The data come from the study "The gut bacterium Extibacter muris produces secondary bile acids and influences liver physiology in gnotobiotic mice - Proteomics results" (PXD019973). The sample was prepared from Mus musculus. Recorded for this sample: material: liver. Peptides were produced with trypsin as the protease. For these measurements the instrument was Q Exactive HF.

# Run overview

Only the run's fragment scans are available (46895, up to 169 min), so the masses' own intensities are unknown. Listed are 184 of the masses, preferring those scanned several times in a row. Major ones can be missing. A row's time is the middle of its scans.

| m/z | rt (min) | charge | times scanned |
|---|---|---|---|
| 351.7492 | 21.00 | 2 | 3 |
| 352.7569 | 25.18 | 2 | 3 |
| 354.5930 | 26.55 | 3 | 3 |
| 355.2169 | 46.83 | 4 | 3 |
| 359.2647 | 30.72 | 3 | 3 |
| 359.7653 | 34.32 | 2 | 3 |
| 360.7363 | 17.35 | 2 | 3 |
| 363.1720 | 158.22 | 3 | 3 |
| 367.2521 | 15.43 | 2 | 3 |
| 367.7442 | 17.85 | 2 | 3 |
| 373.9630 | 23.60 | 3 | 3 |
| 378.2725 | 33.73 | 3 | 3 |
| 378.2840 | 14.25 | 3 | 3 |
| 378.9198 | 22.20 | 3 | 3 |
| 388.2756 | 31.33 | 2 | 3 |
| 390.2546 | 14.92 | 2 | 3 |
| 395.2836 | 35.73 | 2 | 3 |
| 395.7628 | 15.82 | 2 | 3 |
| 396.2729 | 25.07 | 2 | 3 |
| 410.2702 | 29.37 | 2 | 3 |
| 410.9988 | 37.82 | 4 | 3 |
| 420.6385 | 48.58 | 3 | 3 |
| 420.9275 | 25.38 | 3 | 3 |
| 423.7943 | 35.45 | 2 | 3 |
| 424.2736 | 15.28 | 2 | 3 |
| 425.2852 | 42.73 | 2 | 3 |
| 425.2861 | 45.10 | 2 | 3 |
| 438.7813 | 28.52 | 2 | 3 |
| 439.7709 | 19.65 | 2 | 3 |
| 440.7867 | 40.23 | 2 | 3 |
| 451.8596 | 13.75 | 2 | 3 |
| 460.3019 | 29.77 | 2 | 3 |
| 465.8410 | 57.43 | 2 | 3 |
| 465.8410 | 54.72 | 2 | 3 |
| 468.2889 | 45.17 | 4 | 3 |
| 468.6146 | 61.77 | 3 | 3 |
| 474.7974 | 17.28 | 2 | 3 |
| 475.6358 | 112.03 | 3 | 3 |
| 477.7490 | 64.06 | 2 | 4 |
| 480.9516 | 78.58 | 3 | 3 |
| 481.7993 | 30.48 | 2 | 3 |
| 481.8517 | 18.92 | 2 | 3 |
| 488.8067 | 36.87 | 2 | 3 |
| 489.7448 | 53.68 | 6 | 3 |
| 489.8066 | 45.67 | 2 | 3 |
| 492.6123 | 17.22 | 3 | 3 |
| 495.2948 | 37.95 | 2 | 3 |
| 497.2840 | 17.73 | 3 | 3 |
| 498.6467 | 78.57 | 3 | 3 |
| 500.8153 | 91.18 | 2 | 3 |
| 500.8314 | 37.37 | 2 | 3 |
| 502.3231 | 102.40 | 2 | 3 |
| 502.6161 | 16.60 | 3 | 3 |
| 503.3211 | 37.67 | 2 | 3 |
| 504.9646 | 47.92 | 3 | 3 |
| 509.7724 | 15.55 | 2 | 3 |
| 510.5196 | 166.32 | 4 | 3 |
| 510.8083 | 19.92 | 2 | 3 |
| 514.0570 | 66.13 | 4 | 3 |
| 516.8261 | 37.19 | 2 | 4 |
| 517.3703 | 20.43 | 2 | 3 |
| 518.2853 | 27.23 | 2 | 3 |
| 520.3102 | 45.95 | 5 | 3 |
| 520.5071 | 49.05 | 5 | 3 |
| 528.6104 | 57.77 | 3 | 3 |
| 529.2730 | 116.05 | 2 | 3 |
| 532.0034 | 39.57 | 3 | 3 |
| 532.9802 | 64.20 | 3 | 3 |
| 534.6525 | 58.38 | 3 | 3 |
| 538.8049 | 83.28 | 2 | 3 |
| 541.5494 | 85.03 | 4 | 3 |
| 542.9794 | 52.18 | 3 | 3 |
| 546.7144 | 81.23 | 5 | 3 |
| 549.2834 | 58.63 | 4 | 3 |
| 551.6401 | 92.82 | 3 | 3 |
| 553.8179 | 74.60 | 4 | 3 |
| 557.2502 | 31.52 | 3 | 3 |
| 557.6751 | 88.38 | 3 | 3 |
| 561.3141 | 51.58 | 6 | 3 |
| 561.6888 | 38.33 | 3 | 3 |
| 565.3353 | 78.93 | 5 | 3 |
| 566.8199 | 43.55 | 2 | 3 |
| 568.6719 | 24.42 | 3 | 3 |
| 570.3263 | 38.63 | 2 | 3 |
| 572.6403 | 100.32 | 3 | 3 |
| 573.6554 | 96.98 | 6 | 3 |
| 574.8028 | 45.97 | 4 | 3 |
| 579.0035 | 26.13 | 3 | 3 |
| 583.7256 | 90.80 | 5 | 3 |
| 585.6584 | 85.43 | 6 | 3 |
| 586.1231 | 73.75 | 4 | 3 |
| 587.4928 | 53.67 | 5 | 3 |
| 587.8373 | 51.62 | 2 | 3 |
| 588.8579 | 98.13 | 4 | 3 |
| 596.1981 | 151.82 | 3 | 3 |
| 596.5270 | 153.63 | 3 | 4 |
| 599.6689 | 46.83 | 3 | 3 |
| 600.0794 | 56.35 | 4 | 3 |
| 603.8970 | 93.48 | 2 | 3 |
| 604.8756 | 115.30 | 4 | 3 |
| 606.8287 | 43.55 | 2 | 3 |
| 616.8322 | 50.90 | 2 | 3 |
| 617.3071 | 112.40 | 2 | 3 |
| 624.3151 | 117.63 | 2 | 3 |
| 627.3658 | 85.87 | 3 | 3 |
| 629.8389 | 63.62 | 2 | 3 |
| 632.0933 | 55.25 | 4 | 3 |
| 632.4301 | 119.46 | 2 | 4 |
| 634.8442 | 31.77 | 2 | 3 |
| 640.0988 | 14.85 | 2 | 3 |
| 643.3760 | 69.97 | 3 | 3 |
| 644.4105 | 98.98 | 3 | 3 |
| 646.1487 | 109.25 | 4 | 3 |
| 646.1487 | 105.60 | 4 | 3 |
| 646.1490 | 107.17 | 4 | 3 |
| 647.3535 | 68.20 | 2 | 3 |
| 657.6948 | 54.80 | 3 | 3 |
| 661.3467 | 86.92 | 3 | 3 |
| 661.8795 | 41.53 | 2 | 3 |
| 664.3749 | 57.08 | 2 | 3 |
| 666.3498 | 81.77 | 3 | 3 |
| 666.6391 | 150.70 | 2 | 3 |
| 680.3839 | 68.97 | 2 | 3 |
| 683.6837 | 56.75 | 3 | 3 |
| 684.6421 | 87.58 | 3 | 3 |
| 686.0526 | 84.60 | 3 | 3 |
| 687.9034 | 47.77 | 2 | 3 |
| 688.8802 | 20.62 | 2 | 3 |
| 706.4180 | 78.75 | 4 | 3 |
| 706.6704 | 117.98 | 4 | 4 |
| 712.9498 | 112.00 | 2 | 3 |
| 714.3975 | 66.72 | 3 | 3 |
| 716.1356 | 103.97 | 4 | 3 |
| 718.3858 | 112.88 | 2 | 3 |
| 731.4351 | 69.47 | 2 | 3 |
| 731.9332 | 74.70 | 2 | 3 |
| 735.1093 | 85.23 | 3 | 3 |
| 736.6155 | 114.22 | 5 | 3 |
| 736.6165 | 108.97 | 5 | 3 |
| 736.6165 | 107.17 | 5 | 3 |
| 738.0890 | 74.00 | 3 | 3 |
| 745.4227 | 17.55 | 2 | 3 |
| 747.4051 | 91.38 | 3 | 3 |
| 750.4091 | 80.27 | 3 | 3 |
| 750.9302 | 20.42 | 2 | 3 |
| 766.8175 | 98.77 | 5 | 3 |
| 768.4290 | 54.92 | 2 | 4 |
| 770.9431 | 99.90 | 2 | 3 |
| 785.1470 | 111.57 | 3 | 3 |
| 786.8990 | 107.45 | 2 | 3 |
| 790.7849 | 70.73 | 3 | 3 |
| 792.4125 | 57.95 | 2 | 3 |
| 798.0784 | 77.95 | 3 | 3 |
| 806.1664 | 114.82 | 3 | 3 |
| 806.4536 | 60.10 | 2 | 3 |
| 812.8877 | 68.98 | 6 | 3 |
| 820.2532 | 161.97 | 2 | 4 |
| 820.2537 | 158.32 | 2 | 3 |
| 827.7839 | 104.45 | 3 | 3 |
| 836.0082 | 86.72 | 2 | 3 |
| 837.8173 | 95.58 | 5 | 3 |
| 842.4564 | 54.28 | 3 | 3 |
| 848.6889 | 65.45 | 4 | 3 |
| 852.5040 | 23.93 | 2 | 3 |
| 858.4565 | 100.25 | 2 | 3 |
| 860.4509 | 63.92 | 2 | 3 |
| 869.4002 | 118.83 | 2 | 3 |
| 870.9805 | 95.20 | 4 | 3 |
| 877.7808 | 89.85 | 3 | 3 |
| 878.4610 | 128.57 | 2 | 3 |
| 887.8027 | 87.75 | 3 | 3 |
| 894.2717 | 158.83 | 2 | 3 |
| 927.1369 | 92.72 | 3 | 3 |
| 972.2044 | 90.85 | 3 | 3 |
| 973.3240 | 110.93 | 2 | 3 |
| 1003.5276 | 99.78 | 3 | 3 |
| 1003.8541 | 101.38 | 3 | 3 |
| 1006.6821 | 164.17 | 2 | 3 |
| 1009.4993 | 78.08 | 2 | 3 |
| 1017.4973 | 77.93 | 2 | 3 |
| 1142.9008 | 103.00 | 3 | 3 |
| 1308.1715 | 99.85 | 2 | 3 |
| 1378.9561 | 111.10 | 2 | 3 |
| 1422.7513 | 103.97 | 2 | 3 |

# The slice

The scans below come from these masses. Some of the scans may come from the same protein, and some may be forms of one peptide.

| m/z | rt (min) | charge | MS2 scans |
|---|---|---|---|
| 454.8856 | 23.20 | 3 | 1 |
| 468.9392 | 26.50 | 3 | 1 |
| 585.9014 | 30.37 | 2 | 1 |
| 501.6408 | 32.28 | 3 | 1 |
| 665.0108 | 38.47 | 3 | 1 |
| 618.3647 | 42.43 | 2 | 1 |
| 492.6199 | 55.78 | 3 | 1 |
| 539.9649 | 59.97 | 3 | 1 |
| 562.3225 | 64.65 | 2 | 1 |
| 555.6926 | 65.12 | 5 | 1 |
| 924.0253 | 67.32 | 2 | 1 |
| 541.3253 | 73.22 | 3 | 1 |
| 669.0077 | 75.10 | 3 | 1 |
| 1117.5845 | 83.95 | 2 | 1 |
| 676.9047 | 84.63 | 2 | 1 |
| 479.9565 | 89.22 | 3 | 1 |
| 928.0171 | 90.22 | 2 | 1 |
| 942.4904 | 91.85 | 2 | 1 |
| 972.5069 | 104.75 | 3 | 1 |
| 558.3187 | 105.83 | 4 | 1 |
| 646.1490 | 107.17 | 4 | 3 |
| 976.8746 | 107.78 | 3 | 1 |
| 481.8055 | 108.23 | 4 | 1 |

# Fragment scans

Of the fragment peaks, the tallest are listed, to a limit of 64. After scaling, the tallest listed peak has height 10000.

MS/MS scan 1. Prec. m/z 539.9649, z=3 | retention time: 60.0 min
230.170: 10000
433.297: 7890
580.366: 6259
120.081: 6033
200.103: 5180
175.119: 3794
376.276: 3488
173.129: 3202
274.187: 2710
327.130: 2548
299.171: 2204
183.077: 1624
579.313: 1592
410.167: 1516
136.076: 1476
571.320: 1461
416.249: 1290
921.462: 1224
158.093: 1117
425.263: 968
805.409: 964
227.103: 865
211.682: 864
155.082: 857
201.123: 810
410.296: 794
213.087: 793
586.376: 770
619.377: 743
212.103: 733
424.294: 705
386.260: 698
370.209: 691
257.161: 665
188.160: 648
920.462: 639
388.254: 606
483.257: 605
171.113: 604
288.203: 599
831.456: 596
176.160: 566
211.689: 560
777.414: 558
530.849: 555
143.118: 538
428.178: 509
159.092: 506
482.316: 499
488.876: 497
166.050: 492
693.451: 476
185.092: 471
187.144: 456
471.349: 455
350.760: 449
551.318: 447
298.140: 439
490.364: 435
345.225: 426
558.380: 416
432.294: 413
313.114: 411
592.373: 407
Peak annotations: 376.276 [y(1)], 433.297 [y(2)], 580.366 [y(3)], 693.451 [y(4)], 200.103 [b(2)], 299.171 [b(3)], 370.209 [b(4)], 183.077 [b(2)-NH3], 212.103 [int(PGG)], 327.130 [int(PGGD)], 428.178 [int(PGGDT)], 120.081 [imm(F)], 230.170 [intact tag]
Call: AQVAQPGGDTIFGK[+229.1629] [0.99]
Protein: Adenosine 5'-monophosphoramidase HINT1 (Hint1, P70349)

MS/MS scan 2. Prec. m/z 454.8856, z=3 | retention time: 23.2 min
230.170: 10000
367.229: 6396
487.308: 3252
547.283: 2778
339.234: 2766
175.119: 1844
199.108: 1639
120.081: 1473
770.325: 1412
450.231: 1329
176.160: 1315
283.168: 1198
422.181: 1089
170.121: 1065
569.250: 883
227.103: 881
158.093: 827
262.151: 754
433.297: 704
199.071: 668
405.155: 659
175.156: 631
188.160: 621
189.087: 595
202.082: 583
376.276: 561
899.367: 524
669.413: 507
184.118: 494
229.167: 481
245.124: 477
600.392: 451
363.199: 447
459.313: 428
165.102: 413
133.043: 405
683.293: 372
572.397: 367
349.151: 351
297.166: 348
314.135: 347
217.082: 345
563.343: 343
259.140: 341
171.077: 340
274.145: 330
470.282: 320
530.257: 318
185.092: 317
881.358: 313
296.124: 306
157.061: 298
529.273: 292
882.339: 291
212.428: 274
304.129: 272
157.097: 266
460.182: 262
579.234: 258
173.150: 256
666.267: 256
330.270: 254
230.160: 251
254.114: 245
Peak annotations: 175.119 [y(1)], 262.151 [y(2)], 422.181 [y(3)], 569.250 [y(4)], 683.293 [y(5)], 770.325 [y(6)], 899.367 [y(7)], 367.229 [b(1)], 184.118 [b(1)++], 297.166 [b(3)++], 158.093 [y(1)-NH3], 245.124 [y(2)-NH3], 405.155 [y(3)-NH3], 666.267 [y(5)-NH3], 881.358 [y(7)-H2O], 882.339 [y(7)-NH3], 339.234 [a(1)], 296.124 [int(PES-H2O)], 314.135 [int(PES)], 349.151 [int(SNF)], 120.081 [imm(F)], 133.043 [imm(C(cam))], 230.170 [intact tag]
Call: [+229.1629]-HPESNFC[+57.0215]SR [0.99]
Protein: Alcohol dehydrogenase 1 (Adh1, P00329)

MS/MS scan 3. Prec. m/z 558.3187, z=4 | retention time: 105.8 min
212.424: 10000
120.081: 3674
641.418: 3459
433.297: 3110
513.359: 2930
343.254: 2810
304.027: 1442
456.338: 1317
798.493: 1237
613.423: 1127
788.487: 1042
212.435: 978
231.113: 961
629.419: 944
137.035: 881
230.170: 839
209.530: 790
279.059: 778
Peak annotations: 433.297 [y(2)], 629.419 [y(4)], 343.254 [b(1)], 456.338 [b(2)], 513.359 [b(3)], 798.493 [b(6)], 230.170 [intact tag]
Call: [+229.1629]-ILGLGDLGC[+57.0215]NGMGIPVGK[+229.1629] isolated at M+1 [0.90]
Protein: NADP-dependent malic enzyme (Me1, P06801)

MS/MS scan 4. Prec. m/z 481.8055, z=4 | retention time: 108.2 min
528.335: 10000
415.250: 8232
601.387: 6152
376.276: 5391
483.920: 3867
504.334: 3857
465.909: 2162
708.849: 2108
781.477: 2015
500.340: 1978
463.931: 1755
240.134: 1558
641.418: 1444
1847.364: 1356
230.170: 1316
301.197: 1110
Peak annotations: 376.276 [y(1)], 504.334 [y(2)], 601.387 [y(3)], 301.197 [y(3)++], 415.250 [b(2)], 528.335 [b(3)], 641.418 [b(4)], 781.477 [b(6)-H2O], 500.340 [a(3)], 230.170 [intact tag]
Call: [+229.1629]-ANLIASVLAQIPQK[+229.1629] [0.90]
Protein: UDP-glucuronosyltransferase 2A3 (Ugt2a3, Q8BWQ1)

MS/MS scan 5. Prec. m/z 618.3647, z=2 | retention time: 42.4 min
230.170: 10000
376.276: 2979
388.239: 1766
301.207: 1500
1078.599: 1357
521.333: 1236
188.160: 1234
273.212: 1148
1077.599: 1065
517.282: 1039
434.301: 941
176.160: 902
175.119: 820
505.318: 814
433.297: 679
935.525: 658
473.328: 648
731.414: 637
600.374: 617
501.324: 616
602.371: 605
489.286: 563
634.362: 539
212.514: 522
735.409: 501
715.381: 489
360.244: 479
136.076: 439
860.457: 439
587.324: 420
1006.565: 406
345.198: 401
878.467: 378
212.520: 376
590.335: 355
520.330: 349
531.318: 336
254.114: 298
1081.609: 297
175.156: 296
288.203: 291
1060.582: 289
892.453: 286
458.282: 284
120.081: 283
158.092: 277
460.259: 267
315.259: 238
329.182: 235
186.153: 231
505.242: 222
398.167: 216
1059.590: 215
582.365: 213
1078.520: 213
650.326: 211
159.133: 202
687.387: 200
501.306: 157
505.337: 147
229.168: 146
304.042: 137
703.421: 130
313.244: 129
Peak annotations: 376.276 [y(1)], 505.318 [y(2)], 634.362 [y(3)], 735.409 [y(4)], 935.525 [y(6)], 301.207 [b(1)], 388.239 [b(2)], 501.324 [b(3)], 602.371 [b(4)], 731.414 [b(5)], 860.457 [b(6)], 273.212 [a(1)], 360.244 [a(2)], 473.328 [a(3)], 703.421 [a(5)], 230.170 [intact tag]
Call: [+229.1629]-ASLTEEK[+229.1629] [0.99]
Protein: NADP-dependent malic enzyme (Me1, P06801) (or a close relative)

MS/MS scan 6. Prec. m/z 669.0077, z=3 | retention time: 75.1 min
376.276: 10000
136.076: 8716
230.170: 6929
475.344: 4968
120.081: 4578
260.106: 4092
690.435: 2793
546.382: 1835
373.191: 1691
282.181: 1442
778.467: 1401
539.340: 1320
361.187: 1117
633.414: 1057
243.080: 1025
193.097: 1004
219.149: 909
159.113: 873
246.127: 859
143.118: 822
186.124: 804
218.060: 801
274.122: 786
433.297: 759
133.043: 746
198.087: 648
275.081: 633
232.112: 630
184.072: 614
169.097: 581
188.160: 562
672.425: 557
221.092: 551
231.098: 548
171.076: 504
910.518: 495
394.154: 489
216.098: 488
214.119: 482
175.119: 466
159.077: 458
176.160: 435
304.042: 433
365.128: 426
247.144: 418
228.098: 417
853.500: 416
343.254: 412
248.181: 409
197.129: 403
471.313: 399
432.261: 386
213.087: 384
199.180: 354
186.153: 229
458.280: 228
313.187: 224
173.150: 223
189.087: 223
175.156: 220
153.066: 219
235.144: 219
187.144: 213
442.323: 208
Peak annotations: 376.276 [y(1)], 475.344 [y(2)], 546.382 [y(3)], 633.414 [y(4)], 690.435 [y(5)], 853.500 [y(6)], 910.518 [y(7)], 260.106 [b(2)], 373.191 [b(3)], 672.425 [y(5)-H2O], 232.112 [a(2)], 159.077 [int(TG)], 171.076 [int(ST-H2O)], 189.087 [int(ST)], 193.097 [int(GY-CO)], 198.087 [int(GSA-H2O)], 216.098 [int(GSA)], 218.060 [int(GC[+57.0215])], 221.092 [int(GY)], 246.127 [int(C[+57.0215]L-CO)], 274.122 [int(C[+57.0215]L)], 275.081 [int(GC[+57.0215]G)], 365.128 [int(C[+57.0215]GF)], 120.081 [imm(F)], 133.043 [imm(C(cam))], 136.076 [imm(Y)], 230.170 [intact tag]
Call: VC[+57.0215]LIGC[+57.0215]GFSTGYGSAVK[+229.1629] [0.99]
Protein: Alcohol dehydrogenase 1 (Adh1, P00329)

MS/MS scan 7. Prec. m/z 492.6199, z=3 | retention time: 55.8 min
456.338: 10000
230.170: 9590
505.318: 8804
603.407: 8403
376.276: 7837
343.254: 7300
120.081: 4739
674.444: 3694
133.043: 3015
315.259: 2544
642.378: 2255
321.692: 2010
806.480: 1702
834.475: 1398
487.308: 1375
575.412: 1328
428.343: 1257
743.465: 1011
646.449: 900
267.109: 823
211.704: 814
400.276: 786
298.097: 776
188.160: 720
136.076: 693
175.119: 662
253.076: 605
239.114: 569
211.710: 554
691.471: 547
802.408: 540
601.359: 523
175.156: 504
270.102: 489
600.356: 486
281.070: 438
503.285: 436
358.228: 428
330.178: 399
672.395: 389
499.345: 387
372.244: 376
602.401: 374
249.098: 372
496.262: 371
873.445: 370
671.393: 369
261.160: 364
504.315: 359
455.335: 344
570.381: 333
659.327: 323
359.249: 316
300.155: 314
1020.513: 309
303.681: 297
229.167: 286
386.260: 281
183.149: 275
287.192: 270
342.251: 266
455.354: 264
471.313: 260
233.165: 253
Peak annotations: 376.276 [y(1)], 505.318 [y(2)], 642.378 [y(3)], 321.692 [y(3)++], 802.408 [y(4)], 873.445 [y(5)], 1020.513 [y(6)], 343.254 [b(1)], 456.338 [b(2)], 603.407 [b(3)], 674.444 [b(4)], 834.475 [b(5)], 359.249 [y(1)-NH3], 487.308 [y(2)-H2O], 315.259 [a(1)], 428.343 [a(2)], 575.412 [a(3)], 646.449 [a(4)], 806.480 [a(5)], 233.165 [int(IF-CO)], 239.114 [int(HE-CO)], 249.098 [int(HE-H2O)], 261.160 [int(IF)], 267.109 [int(HE)], 270.102 [int(C[+57.0215]H-CO)], 298.097 [int(C[+57.0215]H)], 120.081 [imm(F)], 133.043 [imm(C(cam))], 230.170 [intact tag]
Call: [+229.1629]-LIFAC[+57.0215]HEK[+229.1629] [0.99]
Protein: Protein S100-A9 (S100a9, P31725)

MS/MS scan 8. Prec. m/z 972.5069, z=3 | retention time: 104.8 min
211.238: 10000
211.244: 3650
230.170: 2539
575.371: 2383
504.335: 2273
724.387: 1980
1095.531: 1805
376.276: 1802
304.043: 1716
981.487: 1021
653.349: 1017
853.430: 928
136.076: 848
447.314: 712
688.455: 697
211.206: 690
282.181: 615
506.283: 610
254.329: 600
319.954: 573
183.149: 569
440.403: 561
Peak annotations: 376.276 [y(1)], 447.314 [y(2)], 504.335 [y(3)], 575.371 [y(4)], 688.455 [y(5)], 506.283 [b(2)], 653.349 [b(3)], 724.387 [b(4)], 853.430 [b(5)], 981.487 [b(6)], 1095.531 [b(7)], 282.181 [int(PLA)], 136.076 [imm(Y)], 230.170 [intact tag]
Call: [+229.1629]-EFFAEQNLSYTEEPLAEIAGAK[+229.1629] [0.99]
Protein: Thiopurine S-methyltransferase (Tpmt, O55060)

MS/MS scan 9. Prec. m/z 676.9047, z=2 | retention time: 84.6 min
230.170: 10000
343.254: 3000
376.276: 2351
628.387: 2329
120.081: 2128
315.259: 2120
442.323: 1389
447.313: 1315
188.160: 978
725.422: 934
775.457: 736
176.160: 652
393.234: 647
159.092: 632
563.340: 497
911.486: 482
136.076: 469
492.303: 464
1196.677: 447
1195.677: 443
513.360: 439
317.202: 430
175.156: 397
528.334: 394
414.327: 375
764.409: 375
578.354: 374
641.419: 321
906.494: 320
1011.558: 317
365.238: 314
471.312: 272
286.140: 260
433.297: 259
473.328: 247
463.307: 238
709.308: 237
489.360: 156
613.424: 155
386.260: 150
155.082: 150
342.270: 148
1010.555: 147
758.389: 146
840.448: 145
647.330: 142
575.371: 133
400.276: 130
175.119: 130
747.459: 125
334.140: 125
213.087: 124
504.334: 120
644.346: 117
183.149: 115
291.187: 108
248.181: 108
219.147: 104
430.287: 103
Peak annotations: 376.276 [y(1)], 447.313 [y(2)], 578.354 [y(3)], 725.422 [y(4)], 840.448 [y(5)], 911.486 [y(6)], 1010.555 [y(7)], 343.254 [b(1)], 442.323 [b(2)], 513.360 [b(3)], 628.387 [b(4)], 775.457 [b(5)], 906.494 [b(6)], 430.287 [y(2)-NH3], 315.259 [a(1)], 414.327 [a(2)], 747.459 [a(5)], 286.140 [int(VAD)], 334.140 [int(ADF)], 120.081 [imm(F)], 230.170 [intact tag]
Call: [+229.1629]-LVADFMAK[+229.1629] [0.99]
Protein: Alcohol dehydrogenase 1 (Adh1, P00329)

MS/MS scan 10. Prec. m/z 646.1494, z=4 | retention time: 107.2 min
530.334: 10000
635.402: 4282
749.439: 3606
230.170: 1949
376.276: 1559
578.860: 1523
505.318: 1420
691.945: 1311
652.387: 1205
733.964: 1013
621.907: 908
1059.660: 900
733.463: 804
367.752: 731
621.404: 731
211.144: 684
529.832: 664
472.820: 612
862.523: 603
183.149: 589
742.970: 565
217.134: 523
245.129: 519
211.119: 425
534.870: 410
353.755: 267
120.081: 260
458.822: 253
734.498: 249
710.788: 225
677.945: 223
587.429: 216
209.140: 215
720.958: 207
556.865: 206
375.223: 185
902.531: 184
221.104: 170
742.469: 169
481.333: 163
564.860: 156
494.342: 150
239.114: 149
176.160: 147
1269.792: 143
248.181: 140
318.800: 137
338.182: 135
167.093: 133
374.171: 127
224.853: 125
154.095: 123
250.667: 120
Peak annotations: 376.276 [y(1)], 505.318 [y(2)], 652.387 [y(3)], 749.439 [y(4)], 375.223 [y(4)++], 862.523 [y(5)], 587.429 [b(1)], 734.498 [b(2)], 367.752 [b(2)++], 472.820 [b(4)++], 1059.660 [b(5)], 530.334 [b(5)++], 578.860 [b(6)++], 1269.792 [b(7)], 635.402 [b(7)++], 691.945 [b(8)++], 742.469 [b(9)++], 733.463 [b(9)-H2O++], 183.149 [int(PL-CO)], 211.119 [int(TH-CO)], 211.144 [int(PL)], 217.134 [int(FP-CO)], 221.104 [int(TH-H2O)], 239.114 [int(TH)], 245.129 [int(FP)], 338.182 [int(THV)], 374.171 [int(PFE)], 120.081 [imm(F)], 230.170 [intact tag], 733.964 [b(9)-H2O++ iso1]
Call: [+229.1629]-K[+229.1629]FPLDPLITHVLPFEK[+229.1629] [0.99]
Protein: Alcohol dehydrogenase 1 (Adh1, P00329)

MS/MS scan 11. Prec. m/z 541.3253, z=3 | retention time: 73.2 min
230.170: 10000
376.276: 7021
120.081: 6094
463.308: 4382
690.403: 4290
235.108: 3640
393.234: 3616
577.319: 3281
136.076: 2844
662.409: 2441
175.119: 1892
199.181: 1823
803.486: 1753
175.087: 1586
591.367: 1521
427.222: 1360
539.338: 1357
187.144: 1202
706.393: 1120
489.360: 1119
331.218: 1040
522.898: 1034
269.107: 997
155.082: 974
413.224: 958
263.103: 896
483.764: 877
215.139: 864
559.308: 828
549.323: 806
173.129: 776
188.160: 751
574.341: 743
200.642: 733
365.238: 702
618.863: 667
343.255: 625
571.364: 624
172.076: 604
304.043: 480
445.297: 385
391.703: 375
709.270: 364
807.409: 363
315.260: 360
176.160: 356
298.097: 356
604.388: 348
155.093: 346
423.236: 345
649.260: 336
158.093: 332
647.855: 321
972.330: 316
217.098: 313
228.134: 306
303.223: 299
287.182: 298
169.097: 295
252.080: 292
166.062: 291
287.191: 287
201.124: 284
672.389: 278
Peak annotations: 376.276 [y(1)], 463.308 [y(2)], 591.367 [y(3)], 706.393 [y(4)], 393.234 [b(1)], 577.319 [b(3)], 690.403 [b(4)], 803.486 [b(5)], 445.297 [y(2)-H2O], 574.341 [y(3)-NH3], 287.182 [y(3)-H2O++], 559.308 [b(3)-H2O], 672.389 [b(4)-H2O], 365.238 [a(1)], 549.323 [a(3)], 662.409 [a(4)], 136.076 [imm(Y)], 230.170 [intact tag]
Call: [+229.1629]-YPSIIIDQSK[+229.1629] [0.99]
Protein: UDP-glucuronosyltransferase 2A3 (Ugt2a3, Q8BWQ1)

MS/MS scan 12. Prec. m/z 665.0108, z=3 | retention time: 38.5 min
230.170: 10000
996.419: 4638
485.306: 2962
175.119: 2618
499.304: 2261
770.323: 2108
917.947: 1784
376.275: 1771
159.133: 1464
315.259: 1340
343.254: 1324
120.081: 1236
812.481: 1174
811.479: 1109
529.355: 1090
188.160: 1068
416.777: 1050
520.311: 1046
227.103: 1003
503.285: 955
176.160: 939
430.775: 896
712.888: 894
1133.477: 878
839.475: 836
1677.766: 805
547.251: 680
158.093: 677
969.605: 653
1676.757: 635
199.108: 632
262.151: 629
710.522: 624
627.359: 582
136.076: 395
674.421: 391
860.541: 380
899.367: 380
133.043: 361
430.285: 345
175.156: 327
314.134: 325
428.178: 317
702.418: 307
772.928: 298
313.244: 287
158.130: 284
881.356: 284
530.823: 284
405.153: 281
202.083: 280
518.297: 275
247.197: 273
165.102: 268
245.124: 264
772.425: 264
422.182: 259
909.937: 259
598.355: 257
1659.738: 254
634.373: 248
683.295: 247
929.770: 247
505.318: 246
Against scan 2, the neutral mass is about 630.38 Da heavier. Shared peaks include scan 2's y(1), y(2), y(3), y(5), y(6) and y(7). Shifted by that mass, divided by the ion's charge: that scan's b(1)++ to 499.304 (b(4)++ here).
Peak annotations: 175.119 [y(1)], 262.151 [y(2)], 422.182 [y(3)], 683.295 [y(5)], 770.323 [y(6)], 899.367 [y(7)], 996.419 [y(8)], 1133.477 [y(9)], 343.254 [b(1)], 503.285 [b(2)], 860.541 [b(3)], 430.775 [b(3)++], 499.304 [b(4)++], 712.888 [b(8)++], 158.093 [y(1)-NH3], 245.124 [y(2)-NH3], 405.153 [y(3)-NH3], 881.356 [y(7)-H2O], 315.259 [a(1)], 314.134 [int(PES)], 428.178 [int(PESN)], 120.081 [imm(F)], 133.043 [imm(C(cam))], 230.170 [intact tag]
Call: [+229.1629]-IC[+57.0215]K[+229.1629]HPESNFC[+57.0215]SR [0.99]
Protein: Alcohol dehydrogenase 1 (Adh1, P00329)

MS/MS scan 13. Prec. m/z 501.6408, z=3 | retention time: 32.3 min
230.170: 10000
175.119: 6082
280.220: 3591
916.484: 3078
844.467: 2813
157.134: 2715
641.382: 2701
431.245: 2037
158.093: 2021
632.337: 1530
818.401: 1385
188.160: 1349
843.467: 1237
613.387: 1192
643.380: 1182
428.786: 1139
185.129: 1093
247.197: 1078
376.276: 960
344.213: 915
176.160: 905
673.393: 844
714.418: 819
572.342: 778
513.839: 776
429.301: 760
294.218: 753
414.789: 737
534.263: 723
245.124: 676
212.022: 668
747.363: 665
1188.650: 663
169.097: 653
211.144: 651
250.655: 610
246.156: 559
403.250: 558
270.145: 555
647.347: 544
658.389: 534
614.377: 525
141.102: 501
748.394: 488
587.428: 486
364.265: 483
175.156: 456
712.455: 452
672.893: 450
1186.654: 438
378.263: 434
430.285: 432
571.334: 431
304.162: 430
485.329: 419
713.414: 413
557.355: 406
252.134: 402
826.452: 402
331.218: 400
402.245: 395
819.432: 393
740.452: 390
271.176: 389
Peak annotations: 175.119 [y(1)], 534.263 [y(5)], 647.347 [y(6)], 748.394 [y(7)], 819.432 [y(8)], 916.484 [y(9)], 587.428 [b(1)], 294.218 [b(1)++], 378.263 [b(3)++], 428.786 [b(4)++], 485.329 [b(5)++], 513.839 [b(6)++], 557.355 [b(7)++], 614.377 [b(8)++], 158.093 [y(1)-NH3], 252.134 [int(PAT-H2O)], 270.145 [int(PAT)], 230.170 [intact tag]
Call: [+229.1629]-K[+229.1629]PATLGSNTR [0.99]
Protein: UDP-glucuronosyltransferase 2A3 (Ugt2a3, Q8BWQ1)

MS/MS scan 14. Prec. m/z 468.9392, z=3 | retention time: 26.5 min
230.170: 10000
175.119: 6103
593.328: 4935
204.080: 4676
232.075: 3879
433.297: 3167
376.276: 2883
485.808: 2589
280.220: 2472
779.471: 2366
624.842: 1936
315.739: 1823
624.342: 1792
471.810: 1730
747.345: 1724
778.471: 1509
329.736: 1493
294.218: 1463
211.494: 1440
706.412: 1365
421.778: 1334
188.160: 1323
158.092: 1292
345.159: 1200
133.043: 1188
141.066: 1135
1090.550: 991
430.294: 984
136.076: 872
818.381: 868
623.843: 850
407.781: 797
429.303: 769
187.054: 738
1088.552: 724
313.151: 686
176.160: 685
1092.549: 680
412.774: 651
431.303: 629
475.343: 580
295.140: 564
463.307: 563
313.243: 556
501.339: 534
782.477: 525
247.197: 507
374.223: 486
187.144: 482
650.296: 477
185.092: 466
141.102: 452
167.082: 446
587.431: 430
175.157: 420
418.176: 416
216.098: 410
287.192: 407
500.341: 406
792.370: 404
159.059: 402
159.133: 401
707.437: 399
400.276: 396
Peak annotations: 175.119 [y(1)], 650.296 [y(5)], 747.345 [y(6)], 818.381 [y(7)], 587.431 [b(1)], 294.218 [b(1)++], 329.736 [b(2)++], 421.778 [b(4)++], 485.808 [b(5)++], 158.092 [y(1)-NH3], 418.176 [y(3)-NH3], 412.774 [b(4)-H2O++], 295.140 [int(PSQ-H2O)], 313.151 [int(PSQ)], 230.170 [intact tag]
Call: [+229.1629]-K[+229.1629]APSQMER [0.99]
Protein: Protein S100-A9 (S100a9, P31725)

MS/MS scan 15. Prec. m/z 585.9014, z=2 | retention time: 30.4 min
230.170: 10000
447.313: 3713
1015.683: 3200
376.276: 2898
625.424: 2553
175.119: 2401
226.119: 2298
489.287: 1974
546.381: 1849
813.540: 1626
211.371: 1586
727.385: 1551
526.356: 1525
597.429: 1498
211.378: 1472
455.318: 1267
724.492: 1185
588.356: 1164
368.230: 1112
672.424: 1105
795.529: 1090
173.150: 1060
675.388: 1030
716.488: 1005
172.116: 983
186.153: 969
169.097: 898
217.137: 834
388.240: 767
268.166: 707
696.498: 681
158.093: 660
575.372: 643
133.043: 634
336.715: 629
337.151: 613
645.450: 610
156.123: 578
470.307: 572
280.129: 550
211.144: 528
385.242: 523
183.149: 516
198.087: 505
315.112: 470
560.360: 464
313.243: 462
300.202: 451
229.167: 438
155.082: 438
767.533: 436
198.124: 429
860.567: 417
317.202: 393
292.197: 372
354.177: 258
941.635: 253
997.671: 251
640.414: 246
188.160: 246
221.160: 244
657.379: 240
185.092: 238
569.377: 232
Peak annotations: 376.276 [y(1)], 447.313 [y(2)], 546.381 [y(3)], 645.450 [y(4)], 716.488 [y(5)], 813.540 [y(6)], 455.318 [b(2)], 526.356 [b(3)], 625.424 [b(4)], 724.492 [b(5)], 795.529 [b(6)], 597.429 [a(4)], 696.498 [a(5)], 767.533 [a(6)], 268.166 [int(PAV)], 230.170 [intact tag]
Call: K[+229.1629]PAVVAK[+229.1629] [0.90]
Protein: Elongation factor 1-beta (Eef1b, O70251)

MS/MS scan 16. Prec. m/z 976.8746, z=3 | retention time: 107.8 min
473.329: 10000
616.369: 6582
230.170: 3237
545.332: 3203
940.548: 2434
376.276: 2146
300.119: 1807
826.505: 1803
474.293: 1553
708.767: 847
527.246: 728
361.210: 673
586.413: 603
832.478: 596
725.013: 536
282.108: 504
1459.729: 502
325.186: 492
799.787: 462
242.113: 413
Peak annotations: 376.276 [y(1)], 473.329 [y(2)], 586.413 [y(3)], 361.210 [b(1)], 474.293 [b(2)], 545.332 [b(3)], 616.369 [b(4)], 826.505 [b(6)], 940.548 [b(7)], 282.108 [int(PSD-H2O)], 300.119 [int(PSD)], 325.186 [int(PIN)], 527.246 [int(PSDIN)], 230.170 [intact tag]
Call: [+229.1629]-MLAAPINPSDINMIQGNYGLLPK[+229.1629] [0.90]
Protein: Enoyl-[acyl-carrier-protein] reductase, mitochondrial (Mecr, Q9DCS3)

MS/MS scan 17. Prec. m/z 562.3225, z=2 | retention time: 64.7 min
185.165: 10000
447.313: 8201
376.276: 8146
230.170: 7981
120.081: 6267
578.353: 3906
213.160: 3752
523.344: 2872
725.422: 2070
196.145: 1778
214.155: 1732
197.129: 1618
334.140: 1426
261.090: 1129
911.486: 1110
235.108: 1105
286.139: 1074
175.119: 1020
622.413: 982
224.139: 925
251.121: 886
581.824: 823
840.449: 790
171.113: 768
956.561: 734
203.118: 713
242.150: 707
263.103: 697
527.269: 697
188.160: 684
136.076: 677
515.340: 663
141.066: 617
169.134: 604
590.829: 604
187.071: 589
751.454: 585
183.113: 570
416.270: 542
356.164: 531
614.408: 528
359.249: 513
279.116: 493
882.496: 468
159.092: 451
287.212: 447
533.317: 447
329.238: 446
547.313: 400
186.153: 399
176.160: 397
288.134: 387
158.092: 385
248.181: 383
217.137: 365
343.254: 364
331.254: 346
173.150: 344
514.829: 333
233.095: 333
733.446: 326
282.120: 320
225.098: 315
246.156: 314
Against scan 9, this peptide measures about 229.16 Da lighter. The peaks in common include that scan's y(1), y(2), y(3), y(4), y(5) and y(6). Moved by the same mass: scan 9's b(2) to 213.160.
Peak annotations: 376.276 [y(1)], 447.313 [y(2)], 578.353 [y(3)], 725.422 [y(4)], 840.449 [y(5)], 911.486 [y(6)], 213.160 [b(2)], 359.249 [y(1)-NH3], 185.165 [a(2)], 171.113 [int(VA)], 187.071 [int(AD)], 235.108 [int(DF-CO)], 251.121 [int(FM-CO)], 263.103 [int(DF)], 279.116 [int(FM)], 286.139 [int(VAD)], 334.140 [int(ADF)], 120.081 [imm(F)], 230.170 [intact tag]
Call: LVADFMAK[+229.1629] [0.99]
Protein: Alcohol dehydrogenase 1 (Adh1, P00329)

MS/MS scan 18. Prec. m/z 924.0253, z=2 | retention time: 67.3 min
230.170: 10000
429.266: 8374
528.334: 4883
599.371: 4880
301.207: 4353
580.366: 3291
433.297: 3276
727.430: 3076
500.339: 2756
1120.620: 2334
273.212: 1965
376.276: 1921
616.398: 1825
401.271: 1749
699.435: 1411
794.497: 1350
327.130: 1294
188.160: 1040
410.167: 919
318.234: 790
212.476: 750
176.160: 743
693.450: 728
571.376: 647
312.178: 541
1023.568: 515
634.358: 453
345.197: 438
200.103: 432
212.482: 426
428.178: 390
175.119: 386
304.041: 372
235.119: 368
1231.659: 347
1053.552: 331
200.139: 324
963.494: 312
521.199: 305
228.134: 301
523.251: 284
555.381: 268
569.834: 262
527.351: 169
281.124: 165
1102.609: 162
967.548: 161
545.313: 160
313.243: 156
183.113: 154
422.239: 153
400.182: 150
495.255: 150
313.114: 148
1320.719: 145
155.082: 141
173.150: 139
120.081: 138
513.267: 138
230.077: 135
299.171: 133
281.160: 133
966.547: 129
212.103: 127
Compared with scan 1, the neutral mass is about 229.16 Da heavier. Recurring here: scan 1's y(1), y(2), y(3) and y(4). Moved by the same mass: that scan's b(2) to 429.266, b(3) to 528.334, b(4) to 599.371.
Peak annotations: 376.276 [y(1)], 433.297 [y(2)], 580.366 [y(3)], 693.450 [y(4)], 794.497 [y(5)], 966.547 [y(7)], 1023.568 [y(8)], 1120.620 [y(9)], 301.207 [b(1)], 429.266 [b(2)], 528.334 [b(3)], 599.371 [b(4)], 727.430 [b(5)], 1053.552 [b(9)], 1102.609 [y(9)-H2O], 1231.659 [y(10)-NH3], 273.212 [a(1)], 401.271 [a(2)], 500.339 [a(3)], 571.376 [a(4)], 699.435 [a(5)], 155.082 [int(PG)], 200.103 [int(AQ)], 200.139 [int(QV-CO)], 212.103 [int(PGG)], 228.134 [int(QV)], 230.077 [int(GGD)], 299.171 [int(QVA)], 327.130 [int(PGGD)], 428.178 [int(PGGDT)], 120.081 [imm(F)], 230.170 [intact tag]
Call: [+229.1629]-AQVAQPGGDTIFGK[+229.1629] [0.99]
Protein: Adenosine 5'-monophosphoramidase HINT1 (Hint1, P70349)

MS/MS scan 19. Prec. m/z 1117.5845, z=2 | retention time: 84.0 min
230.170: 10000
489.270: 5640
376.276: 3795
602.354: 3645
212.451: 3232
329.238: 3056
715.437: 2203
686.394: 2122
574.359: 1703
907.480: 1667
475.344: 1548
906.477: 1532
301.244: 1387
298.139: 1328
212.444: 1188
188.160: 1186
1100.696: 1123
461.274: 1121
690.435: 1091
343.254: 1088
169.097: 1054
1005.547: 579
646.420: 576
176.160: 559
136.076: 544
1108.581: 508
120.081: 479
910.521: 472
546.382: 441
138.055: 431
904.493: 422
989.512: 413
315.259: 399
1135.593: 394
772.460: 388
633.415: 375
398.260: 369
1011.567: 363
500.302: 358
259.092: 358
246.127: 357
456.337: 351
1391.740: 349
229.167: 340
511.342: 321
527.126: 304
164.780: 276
Relative to scan 6, this peptide measures about 229.15 Da heavier. The peaks in common include scan 6's y(1), y(2), y(3), y(4), y(5) and y(7). Moved by the same mass: that scan's b(2) to 489.270, b(3) to 602.354.
Peak annotations: 376.276 [y(1)], 475.344 [y(2)], 546.382 [y(3)], 633.415 [y(4)], 690.435 [y(5)], 910.521 [y(7)], 1011.567 [y(8)], 329.238 [b(1)], 489.270 [b(2)], 602.354 [b(3)], 715.437 [b(4)], 772.460 [b(5)], 989.512 [b(7)], 301.244 [a(1)], 461.274 [a(2)], 574.359 [a(3)], 1108.581 [parent-H2O++], 120.081 [imm(F)], 136.076 [imm(Y)], 230.170 [intact tag]
Call: [+229.1629]-VC[+57.0215]LIGC[+57.0215]GFSTGYGSAVK[+229.1629] [0.99]
Protein: Alcohol dehydrogenase 1 (Adh1, P00329)

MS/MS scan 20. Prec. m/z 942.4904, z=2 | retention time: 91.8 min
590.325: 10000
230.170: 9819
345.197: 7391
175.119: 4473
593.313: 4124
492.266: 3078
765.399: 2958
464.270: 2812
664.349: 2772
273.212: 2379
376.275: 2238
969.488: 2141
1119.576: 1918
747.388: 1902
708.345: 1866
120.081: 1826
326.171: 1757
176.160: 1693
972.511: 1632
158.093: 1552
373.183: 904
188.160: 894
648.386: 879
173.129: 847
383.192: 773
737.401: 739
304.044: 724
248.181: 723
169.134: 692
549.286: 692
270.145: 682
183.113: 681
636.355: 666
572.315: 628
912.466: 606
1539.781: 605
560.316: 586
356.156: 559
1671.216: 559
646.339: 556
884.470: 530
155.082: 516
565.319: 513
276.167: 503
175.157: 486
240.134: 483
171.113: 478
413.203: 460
Peak annotations: 175.119 [y(1)], 276.167 [y(2)], 590.325 [y(5)], 972.511 [y(9)], 1119.576 [y(10)], 646.339 [y(12)++], 1539.781 [y(14)], 345.197 [b(1)], 492.266 [b(2)], 593.313 [b(3)], 664.349 [b(4)], 765.399 [b(5)], 912.466 [b(6)], 969.488 [b(7)], 158.093 [y(1)-NH3], 373.183 [y(3)-NH3], 572.315 [y(5)-H2O], 747.388 [b(5)-H2O], 464.270 [a(2)], 565.319 [a(3)], 636.355 [a(4)], 737.401 [a(5)], 884.470 [a(6)], 155.082 [int(GP)], 326.171 [int(PLD)], 383.192 [int(GPLD)], 413.203 [int(PLDS)], 120.081 [imm(F)], 230.170 [intact tag]
Call: [+229.1629]-DFTATFGPLDSLNTR [0.99]
Protein: Pyruvate carboxylase, mitochondrial (Pc, Q05920)

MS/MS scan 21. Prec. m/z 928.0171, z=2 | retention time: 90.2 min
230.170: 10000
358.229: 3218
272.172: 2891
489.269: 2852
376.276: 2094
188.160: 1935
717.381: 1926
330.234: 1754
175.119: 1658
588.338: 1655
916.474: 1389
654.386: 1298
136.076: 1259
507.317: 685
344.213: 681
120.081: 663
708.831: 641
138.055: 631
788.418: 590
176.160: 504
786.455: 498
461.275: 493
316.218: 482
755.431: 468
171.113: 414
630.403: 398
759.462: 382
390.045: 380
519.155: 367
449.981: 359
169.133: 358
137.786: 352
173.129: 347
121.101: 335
Peak annotations: 376.276 [y(1)], 507.317 [y(2)], 654.386 [y(3)], 755.431 [y(4)], 358.229 [b(1)], 489.269 [b(2)], 588.338 [b(3)], 717.381 [b(4)], 788.418 [b(5)], 916.474 [b(6)], 330.234 [a(1)], 461.275 [a(2)], 120.081 [imm(F)], 230.170 [intact tag]
Call: [+229.1629]-QMVEAQLATFMK[+229.1629] [0.99]
Protein: Protein S100-A9 (S100a9, P31725)

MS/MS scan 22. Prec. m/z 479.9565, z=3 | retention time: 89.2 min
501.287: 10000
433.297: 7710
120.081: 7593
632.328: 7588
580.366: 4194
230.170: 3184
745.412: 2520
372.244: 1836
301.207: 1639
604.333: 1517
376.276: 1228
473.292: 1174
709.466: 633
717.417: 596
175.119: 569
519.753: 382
Peak annotations: 376.276 [y(1)], 433.297 [y(2)], 580.366 [y(3)], 301.207 [b(1)], 372.244 [b(2)], 501.287 [b(3)], 632.328 [b(4)], 745.412 [b(5)], 473.292 [a(3)], 604.333 [a(4)], 717.417 [a(5)], 120.081 [imm(F)], 230.170 [intact tag]
Call: [+229.1629]-AAEMLLFGK[+229.1629] [0.99]
Protein: Enoyl-CoA delta isomerase 2 (Eci2, Q9WUR2) (or a close relative)

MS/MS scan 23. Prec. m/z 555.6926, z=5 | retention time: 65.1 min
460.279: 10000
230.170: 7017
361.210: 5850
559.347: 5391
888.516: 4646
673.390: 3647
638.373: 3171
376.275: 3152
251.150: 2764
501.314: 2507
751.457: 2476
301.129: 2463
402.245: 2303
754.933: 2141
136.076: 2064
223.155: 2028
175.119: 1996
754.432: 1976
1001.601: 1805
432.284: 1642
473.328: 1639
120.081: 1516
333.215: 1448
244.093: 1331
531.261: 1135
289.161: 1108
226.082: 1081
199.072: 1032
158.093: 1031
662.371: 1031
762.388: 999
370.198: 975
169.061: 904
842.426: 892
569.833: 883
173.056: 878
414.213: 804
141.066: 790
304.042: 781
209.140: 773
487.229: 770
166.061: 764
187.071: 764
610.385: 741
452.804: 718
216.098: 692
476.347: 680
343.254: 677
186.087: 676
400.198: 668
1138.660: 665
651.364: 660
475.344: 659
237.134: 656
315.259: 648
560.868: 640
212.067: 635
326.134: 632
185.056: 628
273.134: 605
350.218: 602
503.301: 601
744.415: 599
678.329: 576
Peak annotations: 175.119 [y(1)], 289.161 [y(3)], 402.245 [y(4)], 501.314 [y(5)], 638.373 [y(6)], 751.457 [y(7)], 888.516 [y(8)], 1001.601 [y(9)], 1138.660 [y(10)], 569.833 [y(10)++], 651.364 [y(11)++], 744.415 [y(13)++], 361.210 [b(1)], 460.279 [b(2)], 559.347 [b(3)], 673.390 [b(4)], 158.093 [y(1)-NH3], 842.426 [b(6)-NH3], 333.215 [a(1)], 432.284 [a(2)], 169.061 [int(EG-H2O)], 173.056 [int(DG)], 186.087 [int(GQ)], 187.071 [int(EG)], 209.140 [int(HV-CO)], 216.098 [int(QS)], 223.155 [int(HI-CO)], 226.082 [int(NE-H2O)], 237.134 [int(HV)], 244.093 [int(NE)], 251.150 [int(HI)], 273.134 [int(YH-CO)], 301.129 [int(YH)], 350.218 [int(LHV)], 400.198 [int(VYH)], 414.213 [int(YHI)], 487.229 [int(SVYH)], 136.076 [imm(Y)], 230.170 [intact tag]
Call: [+229.1629]-MVVNEGADGGQSVYHIHLHVLGGR [0.99]
Protein: Adenosine 5'-monophosphoramidase HINT1 (Hint1, P70349)

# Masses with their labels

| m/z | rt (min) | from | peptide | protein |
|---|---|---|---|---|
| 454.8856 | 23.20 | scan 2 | [+229.1629]-HPESNFC[+57.0215]SR | Adh1 |
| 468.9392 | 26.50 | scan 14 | [+229.1629]-K[+229.1629]APSQMER | S100a9 |
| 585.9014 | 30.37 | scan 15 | K[+229.1629]PAVVAK[+229.1629] | Eef1b |
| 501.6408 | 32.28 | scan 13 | [+229.1629]-K[+229.1629]PATLGSNTR | Ugt2a3 |
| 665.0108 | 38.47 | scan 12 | [+229.1629]-IC[+57.0215]K[+229.1629]HPESNFC[+57.0215]SR | Adh1 |
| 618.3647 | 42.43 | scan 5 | [+229.1629]-ASLTEEK[+229.1629] | Me1 (or a close relative) |
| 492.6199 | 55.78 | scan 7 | [+229.1629]-LIFAC[+57.0215]HEK[+229.1629] | S100a9 |
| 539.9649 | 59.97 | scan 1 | AQVAQPGGDTIFGK[+229.1629] | Hint1 |
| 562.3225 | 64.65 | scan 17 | LVADFMAK[+229.1629] | Adh1 |
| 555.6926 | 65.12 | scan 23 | [+229.1629]-MVVNEGADGGQSVYHIHLHVLGGR | Hint1 |
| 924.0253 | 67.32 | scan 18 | [+229.1629]-AQVAQPGGDTIFGK[+229.1629] | Hint1 |
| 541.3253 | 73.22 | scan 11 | [+229.1629]-YPSIIIDQSK[+229.1629] | Ugt2a3 |
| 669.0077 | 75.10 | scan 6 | VC[+57.0215]LIGC[+57.0215]GFSTGYGSAVK[+229.1629] | Adh1 |
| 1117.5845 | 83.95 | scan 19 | [+229.1629]-VC[+57.0215]LIGC[+57.0215]GFSTGYGSAVK[+229.1629] | Adh1 |
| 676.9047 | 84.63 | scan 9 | [+229.1629]-LVADFMAK[+229.1629] | Adh1 |
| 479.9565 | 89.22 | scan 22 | [+229.1629]-AAEMLLFGK[+229.1629] | Eci2 (or a close relative) |
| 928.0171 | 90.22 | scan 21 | [+229.1629]-QMVEAQLATFMK[+229.1629] | S100a9 |
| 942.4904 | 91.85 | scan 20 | [+229.1629]-DFTATFGPLDSLNTR | Pc |
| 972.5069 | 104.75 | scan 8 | [+229.1629]-EFFAEQNLSYTEEPLAEIAGAK[+229.1629] | Tpmt |
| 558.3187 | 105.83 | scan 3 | [+229.1629]-ILGLGDLGC[+57.0215]NGMGIPVGK[+229.1629] isolated at M+1 | Me1 |
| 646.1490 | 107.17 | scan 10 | [+229.1629]-K[+229.1629]FPLDPLITHVLPFEK[+229.1629] | Adh1 |
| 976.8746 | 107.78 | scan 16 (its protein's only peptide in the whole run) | [+229.1629]-MLAAPINPSDINMIQGNYGLLPK[+229.1629] | Mecr (rests on one peptide) |
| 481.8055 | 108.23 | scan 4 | [+229.1629]-ANLIASVLAQIPQK[+229.1629] | Ugt2a3 |

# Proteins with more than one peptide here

- Scans 1, 18 and 23: 2 peptides of Adenosine 5'-monophosphoramidase HINT1 (Hint1, P70349). These scans cover residues 8-21 and 96-119 of its 126 residues.
- Scans 2, 6, 9, 10, 12, 17 and 19: 5 peptides of Alcohol dehydrogenase 1 (Adh1, P00329). These scans cover residues 103-114, 170-186 and 332-355 of its 375 residues.
- Scans 3 and 5: 2 peptides of NADP-dependent malic enzyme (Me1, P06801). These scans cover residues 156-173 and 345-351 of its 572 residues. 1 of the peptides could also come from a close relative.
- Scans 4, 11 and 13: 3 peptides of UDP-glucuronosyltransferase 2A3 (Ugt2a3, Q8BWQ1). These scans cover residues 58-67, 321-334 and 343-352 of its 534 residues.
- Scans 7, 14 and 21: 3 peptides of Protein S100-A9 (S100a9, P31725). These scans cover residues 4-11, 40-51 and 87-94 of its 113 residues.